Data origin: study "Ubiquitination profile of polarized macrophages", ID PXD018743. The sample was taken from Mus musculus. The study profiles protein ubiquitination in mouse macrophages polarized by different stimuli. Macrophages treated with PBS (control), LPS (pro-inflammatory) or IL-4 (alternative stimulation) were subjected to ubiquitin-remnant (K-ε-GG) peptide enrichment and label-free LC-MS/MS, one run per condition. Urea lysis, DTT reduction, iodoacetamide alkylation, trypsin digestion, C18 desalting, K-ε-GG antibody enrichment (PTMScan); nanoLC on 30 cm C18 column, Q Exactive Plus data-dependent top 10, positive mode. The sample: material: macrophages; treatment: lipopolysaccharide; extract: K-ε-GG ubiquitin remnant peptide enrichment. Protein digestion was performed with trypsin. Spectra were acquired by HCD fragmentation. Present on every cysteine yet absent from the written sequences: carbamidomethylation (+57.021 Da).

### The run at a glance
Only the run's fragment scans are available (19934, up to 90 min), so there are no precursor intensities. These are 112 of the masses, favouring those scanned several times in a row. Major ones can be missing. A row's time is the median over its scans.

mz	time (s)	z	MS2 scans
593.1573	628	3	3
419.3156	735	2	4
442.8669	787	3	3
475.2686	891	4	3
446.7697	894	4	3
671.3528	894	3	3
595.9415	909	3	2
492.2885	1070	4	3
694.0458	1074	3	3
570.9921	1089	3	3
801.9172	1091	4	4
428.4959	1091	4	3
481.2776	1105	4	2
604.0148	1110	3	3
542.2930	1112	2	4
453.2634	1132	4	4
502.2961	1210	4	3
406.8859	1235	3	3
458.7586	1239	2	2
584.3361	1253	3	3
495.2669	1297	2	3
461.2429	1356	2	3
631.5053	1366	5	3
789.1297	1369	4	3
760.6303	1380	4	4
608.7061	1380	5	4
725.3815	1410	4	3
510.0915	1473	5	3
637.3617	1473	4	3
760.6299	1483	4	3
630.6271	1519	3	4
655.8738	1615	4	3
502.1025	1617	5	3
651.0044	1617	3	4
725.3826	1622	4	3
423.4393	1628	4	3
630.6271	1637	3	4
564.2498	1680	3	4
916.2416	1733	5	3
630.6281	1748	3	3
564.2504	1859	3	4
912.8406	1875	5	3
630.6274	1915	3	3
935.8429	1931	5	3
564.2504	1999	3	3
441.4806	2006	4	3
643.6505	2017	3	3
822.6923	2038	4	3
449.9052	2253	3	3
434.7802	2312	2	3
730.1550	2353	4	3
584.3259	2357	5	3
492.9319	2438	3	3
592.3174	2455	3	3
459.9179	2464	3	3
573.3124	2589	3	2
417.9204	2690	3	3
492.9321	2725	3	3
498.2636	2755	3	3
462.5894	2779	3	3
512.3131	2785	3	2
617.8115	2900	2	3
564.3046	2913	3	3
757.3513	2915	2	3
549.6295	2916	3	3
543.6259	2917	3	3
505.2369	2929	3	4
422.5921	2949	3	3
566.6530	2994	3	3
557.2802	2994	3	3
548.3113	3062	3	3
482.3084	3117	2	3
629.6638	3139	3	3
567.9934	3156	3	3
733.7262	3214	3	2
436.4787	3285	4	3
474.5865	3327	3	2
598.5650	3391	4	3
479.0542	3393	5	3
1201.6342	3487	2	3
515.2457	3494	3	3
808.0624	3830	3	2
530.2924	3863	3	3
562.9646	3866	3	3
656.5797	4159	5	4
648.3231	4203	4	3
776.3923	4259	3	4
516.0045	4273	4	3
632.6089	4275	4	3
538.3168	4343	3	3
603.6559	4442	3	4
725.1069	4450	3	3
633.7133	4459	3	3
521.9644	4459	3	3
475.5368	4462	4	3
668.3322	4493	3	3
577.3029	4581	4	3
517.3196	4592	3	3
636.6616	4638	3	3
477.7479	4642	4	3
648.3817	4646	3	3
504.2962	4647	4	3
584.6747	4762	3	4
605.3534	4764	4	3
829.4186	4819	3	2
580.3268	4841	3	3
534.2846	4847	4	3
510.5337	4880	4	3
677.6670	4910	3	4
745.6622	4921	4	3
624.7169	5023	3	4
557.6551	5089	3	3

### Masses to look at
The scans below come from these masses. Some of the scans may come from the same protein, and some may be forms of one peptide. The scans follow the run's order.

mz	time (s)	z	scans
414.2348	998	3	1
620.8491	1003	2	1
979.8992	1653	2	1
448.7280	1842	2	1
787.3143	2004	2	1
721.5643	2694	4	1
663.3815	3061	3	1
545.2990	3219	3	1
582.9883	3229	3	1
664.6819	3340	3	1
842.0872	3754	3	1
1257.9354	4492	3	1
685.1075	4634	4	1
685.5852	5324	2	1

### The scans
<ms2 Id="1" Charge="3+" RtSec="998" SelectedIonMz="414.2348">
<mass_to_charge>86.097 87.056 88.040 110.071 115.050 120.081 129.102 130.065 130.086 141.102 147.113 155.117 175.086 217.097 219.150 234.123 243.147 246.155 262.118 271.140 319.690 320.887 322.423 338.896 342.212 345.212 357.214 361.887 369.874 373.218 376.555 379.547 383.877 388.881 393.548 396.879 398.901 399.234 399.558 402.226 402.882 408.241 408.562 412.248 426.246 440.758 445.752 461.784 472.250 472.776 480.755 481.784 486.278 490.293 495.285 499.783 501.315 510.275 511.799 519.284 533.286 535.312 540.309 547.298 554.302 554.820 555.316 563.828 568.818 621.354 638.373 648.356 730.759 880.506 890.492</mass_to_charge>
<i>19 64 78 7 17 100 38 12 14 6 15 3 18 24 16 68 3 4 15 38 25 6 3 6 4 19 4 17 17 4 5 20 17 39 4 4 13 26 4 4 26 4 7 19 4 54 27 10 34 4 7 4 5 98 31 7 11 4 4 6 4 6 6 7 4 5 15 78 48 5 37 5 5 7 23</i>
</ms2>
Top candidate: NFVK(gg)HRPTK 0.99
Protein: 2'-5'-oligoadenylate synthase-like protein 1 (Oasl1, Q8VI94)
Assigned peaks: 87.056 (a1), 110.071 (immonium H), 120.081 (immonium F), 129.102 (y1-H2O), 130.086 (y1-NH3), 147.113 (y1), 234.123 (a2), 262.118 (b2), 319.690 (y5²⁺), 342.212 (int VK(gg)), 345.212 (y3), 408.562 (precursor-NH3³⁺), 440.758 (y6²⁺), 481.784 (y7-NH3²⁺), 490.293 (y7²⁺), 501.315 (y4), 554.820 (y8-H2O²⁺), 555.316 (y8-NH3²⁺), 563.828 (y8²⁺), 638.373 (y5), 880.506 (y6)

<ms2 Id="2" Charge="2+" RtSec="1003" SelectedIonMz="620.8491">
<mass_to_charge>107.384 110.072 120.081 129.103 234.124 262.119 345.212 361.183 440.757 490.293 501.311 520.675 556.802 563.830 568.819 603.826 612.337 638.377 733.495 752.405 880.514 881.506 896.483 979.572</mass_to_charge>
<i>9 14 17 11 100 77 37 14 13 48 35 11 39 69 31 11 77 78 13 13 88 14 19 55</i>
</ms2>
Same neutral mass as scan 1, in a different charge state and at about the same time. Shared peaks include that scan's b2, y3, y4, y5, y6, y6²⁺, y7²⁺ and y8²⁺.
Top candidate: NFVK(gg)HRPTK 0.99
Protein: 2'-5'-oligoadenylate synthase-like protein 1 (Oasl1, Q8VI94)
Assigned peaks: 110.072 (immonium H), 120.081 (immonium F), 129.103 (y1-H2O), 234.124 (a2), 262.119 (b2), 345.212 (y3), 361.183 (b3), 440.757 (y6²⁺), 490.293 (y7²⁺), 501.311 (y4), 563.830 (y8²⁺), 612.337 (precursor-NH3²⁺), 638.377 (y5), 880.514 (y6), 896.483 (b6), 979.572 (y7)

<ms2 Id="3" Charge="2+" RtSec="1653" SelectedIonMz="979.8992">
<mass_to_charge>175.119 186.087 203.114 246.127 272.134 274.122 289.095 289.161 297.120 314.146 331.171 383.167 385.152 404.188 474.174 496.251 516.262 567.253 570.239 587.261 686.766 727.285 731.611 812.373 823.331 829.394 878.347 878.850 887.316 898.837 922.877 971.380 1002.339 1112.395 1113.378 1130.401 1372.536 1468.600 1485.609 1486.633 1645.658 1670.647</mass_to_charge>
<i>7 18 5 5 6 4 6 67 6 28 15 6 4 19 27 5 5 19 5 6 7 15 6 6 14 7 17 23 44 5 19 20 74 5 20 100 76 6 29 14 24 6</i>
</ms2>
Top candidate: ANQCLK(gg)QDCCYDNR 0.99
Protein: 2'-5'-oligoadenylate synthase-like protein 1 (Oasl1, Q8VI94)
Assigned peaks: 175.119 (y1), 186.087 (b2), 246.127 (int CL-CO), 272.134 (y2-NH3), 274.122 (int CL), 289.095 (int QC), 289.161 (y2), 297.120 (b3-NH3), 314.146 (b3), 404.188 (y3), 474.174 (b4), 516.262 (int CLK(gg)), 567.253 (y4), 570.239 (b5-NH3), 587.261 (b5), 686.766 (y9²⁺), 727.285 (y5), 812.373 (b6-NH3), 823.331 (y11²⁺), 829.394 (b6), 878.347 (y12-H2O²⁺), 878.850 (y12-NH3²⁺), 887.316 (y6), 971.380 (precursor-NH3²⁺), 1002.339 (y7), 1112.395 (y8-H2O), 1113.378 (y8-NH3), 1130.401 (y8), 1372.536 (y9), 1468.600 (y10-NH3), 1485.609 (y10), 1645.658 (y11), 1670.647 (b12)

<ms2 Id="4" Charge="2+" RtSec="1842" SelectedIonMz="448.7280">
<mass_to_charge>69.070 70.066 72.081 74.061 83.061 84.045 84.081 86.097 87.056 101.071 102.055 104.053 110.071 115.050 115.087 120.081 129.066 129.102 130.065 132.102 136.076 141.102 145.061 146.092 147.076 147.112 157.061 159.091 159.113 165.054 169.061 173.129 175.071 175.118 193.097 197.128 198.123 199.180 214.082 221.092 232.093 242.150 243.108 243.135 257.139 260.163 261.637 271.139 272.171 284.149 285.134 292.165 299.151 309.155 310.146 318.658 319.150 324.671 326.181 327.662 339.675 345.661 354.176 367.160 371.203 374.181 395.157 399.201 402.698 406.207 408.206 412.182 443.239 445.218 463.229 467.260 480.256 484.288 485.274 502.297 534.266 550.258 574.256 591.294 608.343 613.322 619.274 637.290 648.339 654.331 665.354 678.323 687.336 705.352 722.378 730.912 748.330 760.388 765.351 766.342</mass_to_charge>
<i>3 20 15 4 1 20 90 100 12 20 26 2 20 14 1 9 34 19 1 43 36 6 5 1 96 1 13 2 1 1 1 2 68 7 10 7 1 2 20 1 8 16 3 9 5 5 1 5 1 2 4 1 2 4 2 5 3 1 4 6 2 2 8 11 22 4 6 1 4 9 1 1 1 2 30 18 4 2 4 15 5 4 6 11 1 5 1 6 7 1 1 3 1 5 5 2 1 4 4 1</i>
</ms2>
Top candidate: SSGYK(gg)QI 0.98
Protein: Glucose-6-phosphate exchanger SLC37A2 (Slc37a2, Q9WU81)
Assigned peaks: 84.045 (immonium Q-NH3), 86.097 (immonium L/I), 101.071 (immonium Q), 132.102 (y1), 136.076 (immonium Y), 145.061 (int SG), 147.076 (a2), 157.061 (b2-H2O), 175.071 (b2), 193.097 (int GY-CO), 214.082 (b3-H2O), 221.092 (int GY), 232.093 (b3), 242.150 (y2-H2O), 243.135 (y2-NH3), 260.163 (y2), 310.146 (b5-H2O²⁺), 319.150 (b5²⁺), 324.671 (y4-NH3²⁺), 367.160 (a4), 371.203 (int K(gg)Q), 374.181 (b6-H2O²⁺), 395.157 (b4), 406.207 (int YK(gg)), 463.229 (int GYK(gg)), 484.288 (y3-H2O), 485.274 (y3-NH3), 502.297 (y3), 534.266 (int YK(gg)Q), 550.258 (int SGYK(gg)), 619.274 (b5-H2O), 637.290 (b5), 648.339 (y4-NH3), 665.354 (y4), 705.352 (y5-NH3), 722.378 (y5), 748.330 (b6-NH3), 765.351 (b6)

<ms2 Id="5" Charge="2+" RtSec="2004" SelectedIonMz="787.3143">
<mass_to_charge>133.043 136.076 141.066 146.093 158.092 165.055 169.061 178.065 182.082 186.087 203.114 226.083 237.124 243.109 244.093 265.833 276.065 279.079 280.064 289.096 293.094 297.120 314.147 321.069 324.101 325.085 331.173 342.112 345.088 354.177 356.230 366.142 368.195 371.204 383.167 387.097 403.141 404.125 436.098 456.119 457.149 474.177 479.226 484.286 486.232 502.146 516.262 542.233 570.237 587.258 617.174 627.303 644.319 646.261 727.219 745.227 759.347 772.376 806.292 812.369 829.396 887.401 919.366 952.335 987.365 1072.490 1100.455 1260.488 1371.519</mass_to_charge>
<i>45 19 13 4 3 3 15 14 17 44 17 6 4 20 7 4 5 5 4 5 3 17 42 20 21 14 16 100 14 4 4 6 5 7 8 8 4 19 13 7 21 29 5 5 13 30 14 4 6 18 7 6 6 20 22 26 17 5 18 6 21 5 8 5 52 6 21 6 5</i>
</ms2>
Relative to scan 3, the neutral mass is about 385.17 Da lighter. Shared peaks include that scan's b2, b3, b4, b5 and b6. Shifted by that mass: that scan's y4 to 182.082 (y1 here), y5 to 342.112 (y2 here), y6 to 502.146 (y3 here), y7 to 617.174 (y4 here), y8 to 745.227 (y5 here).
Top candidate: ANQCLK(gg)QDCCY 0.99
Protein: 2'-5'-oligoadenylate synthase-like protein 1 (Oasl1, Q8VI94)
Assigned peaks: 133.043 (immonium C(cam)), 136.076 (immonium Y), 158.092 (a2), 169.061 (b2-NH3), 182.082 (y1), 186.087 (b2), 243.109 (int NQ), 244.093 (int QD), 276.065 (int DC), 289.096 (int QC), 297.120 (b3-NH3), 314.147 (b3), 321.069 (int CC), 324.101 (y2-H2O), 342.112 (y2), 356.230 (int LK(gg)), 371.204 (int K(gg)Q), 403.141 (int NQC), 404.125 (int QDC), 436.098 (int DCC), 457.149 (b4-NH3), 474.177 (b4), 479.226 (b7²⁺), 484.286 (int LK(gg)Q), 486.232 (int K(gg)QD), 502.146 (y3), 516.262 (int CLK(gg)), 570.237 (b5-NH3), 587.258 (b5), 617.174 (y4), 644.319 (int QCLK(gg)), 646.261 (int K(gg)QDC), 727.219 (y5-H2O), 745.227 (y5), 812.369 (b6-NH3), 829.396 (b6), 987.365 (y6), 1072.490 (b8), 1100.455 (y7), 1260.488 (y8), 1371.519 (y9-NH3)

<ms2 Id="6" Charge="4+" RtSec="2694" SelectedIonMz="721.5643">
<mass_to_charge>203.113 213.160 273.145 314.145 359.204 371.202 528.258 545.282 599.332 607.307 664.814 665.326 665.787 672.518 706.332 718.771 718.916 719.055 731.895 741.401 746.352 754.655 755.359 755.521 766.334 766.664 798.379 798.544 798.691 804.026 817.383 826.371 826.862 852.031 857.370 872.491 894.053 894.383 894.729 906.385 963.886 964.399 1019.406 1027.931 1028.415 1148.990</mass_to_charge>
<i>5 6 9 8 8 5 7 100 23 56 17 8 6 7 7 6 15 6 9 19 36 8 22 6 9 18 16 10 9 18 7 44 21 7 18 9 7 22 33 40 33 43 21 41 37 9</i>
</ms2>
Top candidate: ANQCLK(gg)QDCCYDNRDSPVPSWR 0.99
Protein: 2'-5'-oligoadenylate synthase-like protein 1 (Oasl1, Q8VI94)
Assigned peaks: 273.145 (y4²⁺), 314.145 (b3), 371.202 (y6²⁺), 528.258 (y4-NH3), 545.282 (y4), 607.307 (y10²⁺), 664.814 (y11²⁺), 741.401 (y6), 746.352 (y12²⁺), 766.334 (y17³⁺), 766.664 (y17³⁺+i), 804.026 (y18³⁺), 826.371 (y13²⁺), 857.370 (y19³⁺), 906.385 (y14²⁺), 963.886 (y15²⁺), 1019.406 (b15-H2O²⁺), 1027.931 (y16²⁺), 1028.415 (b15²⁺), 1148.990 (y17²⁺)

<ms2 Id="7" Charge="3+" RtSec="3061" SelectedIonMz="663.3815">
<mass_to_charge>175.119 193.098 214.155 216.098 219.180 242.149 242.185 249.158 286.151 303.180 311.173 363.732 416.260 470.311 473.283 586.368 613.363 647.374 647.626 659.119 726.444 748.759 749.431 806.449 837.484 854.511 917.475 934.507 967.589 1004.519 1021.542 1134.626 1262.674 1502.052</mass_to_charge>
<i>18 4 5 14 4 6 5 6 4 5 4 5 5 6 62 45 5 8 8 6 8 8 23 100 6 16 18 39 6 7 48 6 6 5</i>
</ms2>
Top candidate: LKEK(gg)IQLSQGYLGLQR 0.95 / LK(gg)EKIQLSQGYLGLQR 0.05
Protein: 2'-5'-oligoadenylate synthase-like protein 1 (Oasl1, Q8VI94)
Assigned peaks under the best match: 175.119 (y1), 214.155 (int IQ-CO), 216.098 (int SQ), 242.149 (int IQ), 242.185 (b2), 286.151 (y2-NH3), 303.180 (y2), 363.732 (b5²⁺), 416.260 (y3), 473.283 (y4), 586.368 (y5), 613.363 (b4), 726.444 (b5), 749.431 (y6), 806.449 (y7), 837.484 (b6-NH3), 854.511 (b6), 917.475 (y8-NH3), 934.507 (y8), 967.589 (b7), 1004.519 (y9-NH3), 1021.542 (y9), 1134.626 (y10), 1262.674 (y11)

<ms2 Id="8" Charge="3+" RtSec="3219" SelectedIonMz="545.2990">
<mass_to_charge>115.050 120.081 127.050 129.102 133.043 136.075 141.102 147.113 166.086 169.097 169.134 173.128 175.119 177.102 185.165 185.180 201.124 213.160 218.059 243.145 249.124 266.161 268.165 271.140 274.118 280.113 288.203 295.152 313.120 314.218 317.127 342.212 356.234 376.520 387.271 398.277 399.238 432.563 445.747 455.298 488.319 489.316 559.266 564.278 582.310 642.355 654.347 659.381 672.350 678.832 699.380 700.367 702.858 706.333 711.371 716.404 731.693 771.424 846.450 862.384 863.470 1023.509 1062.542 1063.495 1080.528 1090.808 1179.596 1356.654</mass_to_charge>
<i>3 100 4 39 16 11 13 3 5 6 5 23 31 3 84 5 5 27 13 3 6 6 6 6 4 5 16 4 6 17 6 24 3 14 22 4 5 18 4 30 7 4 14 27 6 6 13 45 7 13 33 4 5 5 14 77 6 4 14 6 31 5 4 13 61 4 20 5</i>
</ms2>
Top candidate: VLK(gg)VGCFGNGTVLR 0.99
Protein: 2'-5'-oligoadenylate synthase-like protein 1 (Oasl1, Q8VI94)
Assigned peaks: 120.081 (immonium F), 133.043 (immonium C(cam)), 173.128 (int TV-CO), 175.119 (y1), 185.165 (a2), 201.124 (int TV), 213.160 (b2), 218.059 (int GC), 288.203 (y2), 314.218 (int K(gg)V-CO), 317.127 (int VGC), 342.212 (int K(gg)V), 387.271 (y3), 399.238 (int K(gg)VG), 455.298 (b3), 488.319 (y4), 559.266 (int K(gg)VGC), 642.355 (y6-NH3), 659.381 (y6), 699.380 (y7-NH3), 702.858 (y12-NH3²⁺), 711.371 (y12²⁺), 716.404 (y7), 771.424 (b6), 846.450 (y8-NH3), 863.470 (y8), 1023.509 (y9), 1063.495 (y10-NH3), 1080.528 (y10), 1179.596 (y11)

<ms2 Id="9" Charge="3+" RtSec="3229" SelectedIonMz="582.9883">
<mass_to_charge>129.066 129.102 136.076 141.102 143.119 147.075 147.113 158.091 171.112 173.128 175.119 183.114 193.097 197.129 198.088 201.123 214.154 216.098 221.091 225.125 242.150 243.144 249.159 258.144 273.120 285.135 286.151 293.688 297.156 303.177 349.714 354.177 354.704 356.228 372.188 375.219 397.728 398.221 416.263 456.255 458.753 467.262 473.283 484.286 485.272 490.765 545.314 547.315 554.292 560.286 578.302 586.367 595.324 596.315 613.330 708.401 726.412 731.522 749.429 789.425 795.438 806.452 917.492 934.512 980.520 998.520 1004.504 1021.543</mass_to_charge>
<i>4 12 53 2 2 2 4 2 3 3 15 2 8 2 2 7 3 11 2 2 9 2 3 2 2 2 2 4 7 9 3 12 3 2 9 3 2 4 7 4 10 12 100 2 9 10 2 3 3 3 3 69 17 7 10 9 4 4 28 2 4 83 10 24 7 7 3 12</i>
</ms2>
Relative to scan 7, this peptide measures about 241.18 Da lighter. Shared peaks include scan 7's y2, y3, y4, y5, y6, y7, y8 and y9. Shifted by that mass: that scan's b4 to 372.188 (b2 here), b5 to 485.272 (b3 here), b6 to 613.330 (b4 here), b7 to 726.412 (b5 here).
Top candidate: EK(gg)IQLSQGYLGLQR 0.99
Protein: 2'-5'-oligoadenylate synthase-like protein 1 (Oasl1, Q8VI94)
Assigned peaks: 136.076 (immonium Y), 143.119 (int LG-CO), 158.091 (y1-NH3), 171.112 (int LG), 173.128 (int LS-CO), 175.119 (y1), 183.114 (int LS-H2O), 193.097 (int GY-CO), 198.088 (int SQ-H2O), 201.123 (int LS), 214.154 (int IQ-CO), 216.098 (int SQ), 221.091 (int GY), 242.150 (int IQ), 273.120 (int SQG), 286.151 (y2-NH3), 293.688 (y5²⁺), 303.177 (y2), 354.177 (b2-H2O), 354.704 (b5-H2O²⁺), 356.228 (int K(gg)I), 372.188 (b2), 375.219 (y6²⁺), 398.221 (b6-H2O²⁺), 416.263 (y3), 456.255 (y4-NH3), 467.262 (b3-H2O), 473.283 (y4), 484.286 (int K(gg)IQ), 485.272 (b3), 490.765 (b8-H2O²⁺), 586.367 (y5), 595.324 (b4-H2O), 613.330 (b4), 708.401 (b5-H2O), 726.412 (b5), 749.429 (y6), 789.425 (y7-NH3), 795.438 (b6-H2O), 806.452 (y7), 917.492 (y8-NH3), 934.512 (y8), 980.520 (b8-H2O), 998.520 (b8), 1021.543 (y9)

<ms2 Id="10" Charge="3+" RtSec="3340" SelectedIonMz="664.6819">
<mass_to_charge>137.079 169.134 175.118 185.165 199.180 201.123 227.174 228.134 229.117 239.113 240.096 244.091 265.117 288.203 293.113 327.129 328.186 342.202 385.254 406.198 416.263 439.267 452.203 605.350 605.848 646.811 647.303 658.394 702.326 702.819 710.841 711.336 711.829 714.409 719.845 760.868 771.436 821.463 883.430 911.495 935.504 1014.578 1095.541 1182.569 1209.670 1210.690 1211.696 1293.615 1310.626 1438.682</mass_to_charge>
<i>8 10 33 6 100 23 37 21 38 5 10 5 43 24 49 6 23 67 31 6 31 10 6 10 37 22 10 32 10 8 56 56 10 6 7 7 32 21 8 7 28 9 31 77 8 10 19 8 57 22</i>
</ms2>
Top candidate: LLDLVQQSCNYK(gg)QLR 0.99
Protein: NHP2-like protein 1 (Snu13, Q9D0T1)
Assigned peaks: 175.118 (y1), 199.180 (a2), 201.123 (int LD-CO), 227.174 (b2), 228.134 (int VQ), 229.117 (int LD), 288.203 (y2), 328.186 (int DLV), 342.202 (b3), 416.263 (y3), 646.811 (y9-H2O²⁺), 647.303 (y9-NH3²⁺), 658.394 (y4), 710.841 (y10-H2O²⁺), 711.336 (y10-NH3²⁺), 719.845 (y10²⁺), 760.868 (y11-NH3²⁺), 821.463 (y5), 883.430 (y13²⁺), 935.504 (y6), 1095.541 (y7), 1182.569 (y8), 1310.626 (y9), 1438.682 (y10)

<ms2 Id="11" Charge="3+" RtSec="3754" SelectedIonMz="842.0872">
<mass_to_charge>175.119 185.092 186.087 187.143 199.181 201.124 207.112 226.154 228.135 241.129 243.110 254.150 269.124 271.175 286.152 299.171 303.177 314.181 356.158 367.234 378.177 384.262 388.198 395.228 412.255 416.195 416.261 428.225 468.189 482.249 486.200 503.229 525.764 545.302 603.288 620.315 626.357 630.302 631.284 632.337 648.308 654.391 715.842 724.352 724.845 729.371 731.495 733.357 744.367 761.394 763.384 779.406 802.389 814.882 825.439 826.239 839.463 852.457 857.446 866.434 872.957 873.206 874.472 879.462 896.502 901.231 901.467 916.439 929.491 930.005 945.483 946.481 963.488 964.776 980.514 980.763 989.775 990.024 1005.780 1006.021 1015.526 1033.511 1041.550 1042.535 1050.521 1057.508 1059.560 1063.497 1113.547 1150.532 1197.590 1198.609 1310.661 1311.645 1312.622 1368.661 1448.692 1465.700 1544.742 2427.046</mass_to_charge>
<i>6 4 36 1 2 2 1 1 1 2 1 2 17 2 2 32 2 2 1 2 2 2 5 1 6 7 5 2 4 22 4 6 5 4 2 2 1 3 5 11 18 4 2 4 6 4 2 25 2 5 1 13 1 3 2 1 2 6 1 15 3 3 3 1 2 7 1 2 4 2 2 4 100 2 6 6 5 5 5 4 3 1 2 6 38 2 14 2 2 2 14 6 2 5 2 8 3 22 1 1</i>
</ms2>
Top candidate: ANLIK(gg)ANGYPGNFSPSFSELQR 0.99
Protein: 2'-5'-oligoadenylate synthase-like protein 1 (Oasl1, Q8VI94)
Assigned peaks: 175.119 (y1), 185.092 (int SP), 186.087 (b2), 228.135 (int NL), 243.110 (int ANG), 269.124 (int PGN), 271.175 (a3), 286.152 (y2-NH3), 299.171 (b3), 303.177 (y2), 314.181 (int K(gg)A), 384.262 (a4), 395.228 (b4-NH3), 412.255 (b4), 416.195 (int PGNF), 416.261 (y3), 428.225 (int K(gg)AN), 482.249 (y8²⁺), 525.764 (y9²⁺), 545.302 (y4), 632.337 (y5), 654.391 (b5), 724.352 (y13-H2O²⁺), 724.845 (y13-NH3²⁺), 729.371 (b13-NH3²⁺), 733.357 (y13²⁺), 761.394 (y6-H2O), 779.406 (y6), 814.882 (y14²⁺), 839.463 (b7), 866.434 (y7), 879.462 (b8-NH3), 896.502 (b8), 945.483 (y8-H2O), 963.488 (y8), 1041.550 (b9-H2O), 1042.535 (b9-NH3), 1050.521 (y9), 1059.560 (b9), 1113.547 (y19²⁺), 1197.590 (y10), 1310.661 (b12-NH3), 1311.645 (y11), 1368.661 (y12), 1448.692 (y13-NH3), 1465.700 (y13), 1544.742 (b14-NH3)

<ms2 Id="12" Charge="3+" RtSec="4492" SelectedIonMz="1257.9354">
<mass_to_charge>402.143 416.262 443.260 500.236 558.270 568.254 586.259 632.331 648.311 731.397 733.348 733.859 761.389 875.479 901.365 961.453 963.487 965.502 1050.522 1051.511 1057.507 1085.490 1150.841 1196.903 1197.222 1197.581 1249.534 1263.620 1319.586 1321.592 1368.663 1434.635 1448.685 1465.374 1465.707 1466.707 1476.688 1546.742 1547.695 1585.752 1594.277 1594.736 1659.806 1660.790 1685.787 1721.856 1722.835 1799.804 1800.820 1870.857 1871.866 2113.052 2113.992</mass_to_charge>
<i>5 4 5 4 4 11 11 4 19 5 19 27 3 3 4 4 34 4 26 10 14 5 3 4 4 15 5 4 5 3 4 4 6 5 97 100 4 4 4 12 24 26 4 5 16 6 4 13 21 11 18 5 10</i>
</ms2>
Relative to scan 11, the neutral mass is about 1247.54 Da heavier. Recurring here: scan 11's y3, y5, y8, y9, y10, y12, y13 and y13²⁺. Moved by the same mass: scan 11's b3 to 1546.742 (b15 here), b4 to 1659.806 (b16 here).
Top candidate: ALGPSCPSSEVYANLIK(gg)ANGYPGNFSPSFSELQR 0.90
Protein: 2'-5'-oligoadenylate synthase-like protein 1 (Oasl1, Q8VI94)
Assigned peaks: 402.143 (int GPSC), 416.262 (y3), 500.236 (int PSSEV), 558.270 (a6), 568.254 (b6-H2O), 586.259 (b6), 632.331 (y5), 733.348 (y13²⁺), 761.389 (y6-H2O), 963.487 (y8), 1050.522 (y9), 1085.490 (b11), 1197.581 (y10), 1319.586 (b13), 1368.663 (y12), 1448.685 (y13-NH3), 1465.707 (y13), 1466.707 (y13+i), 1546.742 (b15), 1659.806 (b16), 1685.787 (y15), 1799.804 (y16), 1800.820 (y16+i), 1870.857 (y17), 1871.866 (y17+i), 2113.052 (y18)

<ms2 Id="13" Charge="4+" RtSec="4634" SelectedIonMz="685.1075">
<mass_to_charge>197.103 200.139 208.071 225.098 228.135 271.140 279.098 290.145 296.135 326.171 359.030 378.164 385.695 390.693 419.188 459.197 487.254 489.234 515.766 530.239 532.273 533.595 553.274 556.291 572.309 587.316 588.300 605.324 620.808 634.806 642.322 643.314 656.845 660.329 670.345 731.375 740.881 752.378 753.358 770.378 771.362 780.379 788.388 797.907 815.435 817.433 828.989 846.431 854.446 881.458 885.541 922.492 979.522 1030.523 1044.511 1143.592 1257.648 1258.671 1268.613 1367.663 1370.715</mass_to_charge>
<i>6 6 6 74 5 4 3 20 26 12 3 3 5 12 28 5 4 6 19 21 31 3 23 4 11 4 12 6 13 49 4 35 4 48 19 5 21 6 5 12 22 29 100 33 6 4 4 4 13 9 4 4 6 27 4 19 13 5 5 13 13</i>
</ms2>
Top candidate: SHAYAIHPLDYVLNLK(gg)QQIEDR 0.99
Protein: 2'-5'-oligoadenylate synthase-like protein 1 (Oasl1, Q8VI94)
Assigned peaks: 197.103 (a2), 200.139 (int LN-CO), 225.098 (b2), 228.135 (int LN), 279.098 (int DY), 290.145 (y2), 296.135 (b3), 326.171 (int PLD), 378.164 (int DYV), 385.695 (y6-H2O²⁺), 390.693 (b7²⁺), 419.188 (y3), 459.197 (b4), 489.234 (int PLDY), 515.766 (y7²⁺), 530.239 (b5), 532.273 (y4), 553.274 (b10²⁺), 572.309 (y8²⁺), 588.300 (int PLDYV), 620.808 (y9-NH3²⁺), 634.806 (b11²⁺), 642.322 (y5-H2O), 643.314 (b6), 660.329 (y5), 740.881 (b13²⁺), 752.378 (a7), 770.378 (y6-H2O), 771.362 (y6-NH3), 780.379 (b7), 788.388 (y6), 797.907 (b14²⁺), 854.446 (b15²⁺), 979.522 (y15²⁺), 1030.523 (y7), 1257.648 (y9), 1268.613 (b11), 1367.663 (b12)

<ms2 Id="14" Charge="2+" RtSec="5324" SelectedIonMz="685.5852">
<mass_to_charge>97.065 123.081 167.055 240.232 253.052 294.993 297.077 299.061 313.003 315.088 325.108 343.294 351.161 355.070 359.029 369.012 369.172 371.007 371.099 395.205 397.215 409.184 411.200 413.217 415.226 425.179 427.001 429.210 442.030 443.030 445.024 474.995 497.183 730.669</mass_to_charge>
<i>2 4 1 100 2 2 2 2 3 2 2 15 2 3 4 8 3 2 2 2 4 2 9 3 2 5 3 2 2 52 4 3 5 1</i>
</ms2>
Top candidate: unidentified

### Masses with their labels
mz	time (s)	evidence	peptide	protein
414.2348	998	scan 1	NFVK(gg)HRPTK	Oasl1
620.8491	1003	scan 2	NFVK(gg)HRPTK	Oasl1
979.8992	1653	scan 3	ANQCLK(gg)QDCCYDNR	Oasl1
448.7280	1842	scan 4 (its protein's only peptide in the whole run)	SSGYK(gg)QI	Slc37a2 (rests on one peptide)
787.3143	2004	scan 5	ANQCLK(gg)QDCCY	Oasl1
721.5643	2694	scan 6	ANQCLK(gg)QDCCYDNRDSPVPSWR	Oasl1
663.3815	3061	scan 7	LKEK(gg)IQLSQGYLGLQR (site uncertain)	Oasl1
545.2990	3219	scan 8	VLK(gg)VGCFGNGTVLR	Oasl1
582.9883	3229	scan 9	EK(gg)IQLSQGYLGLQR	Oasl1
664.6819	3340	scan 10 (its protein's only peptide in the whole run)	LLDLVQQSCNYK(gg)QLR	Snu13 (rests on one peptide)
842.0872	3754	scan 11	ANLIK(gg)ANGYPGNFSPSFSELQR	Oasl1
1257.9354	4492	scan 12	ALGPSCPSSEVYANLIK(gg)ANGYPGNFSPSFSELQR	Oasl1
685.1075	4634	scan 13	SHAYAIHPLDYVLNLK(gg)QQIEDR	Oasl1
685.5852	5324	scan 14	no label	-

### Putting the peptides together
- Scans 1, 2, 3, 5, 6, 7, 8, 9, 11, 12 and 13: 10 peptides of 2'-5'-oligoadenylate synthase-like protein 1 (Oasl1, Q8VI94). These scans cover residues 64-77, 159-201, 322-343, 375-390 and 441-462 of its 511 residues.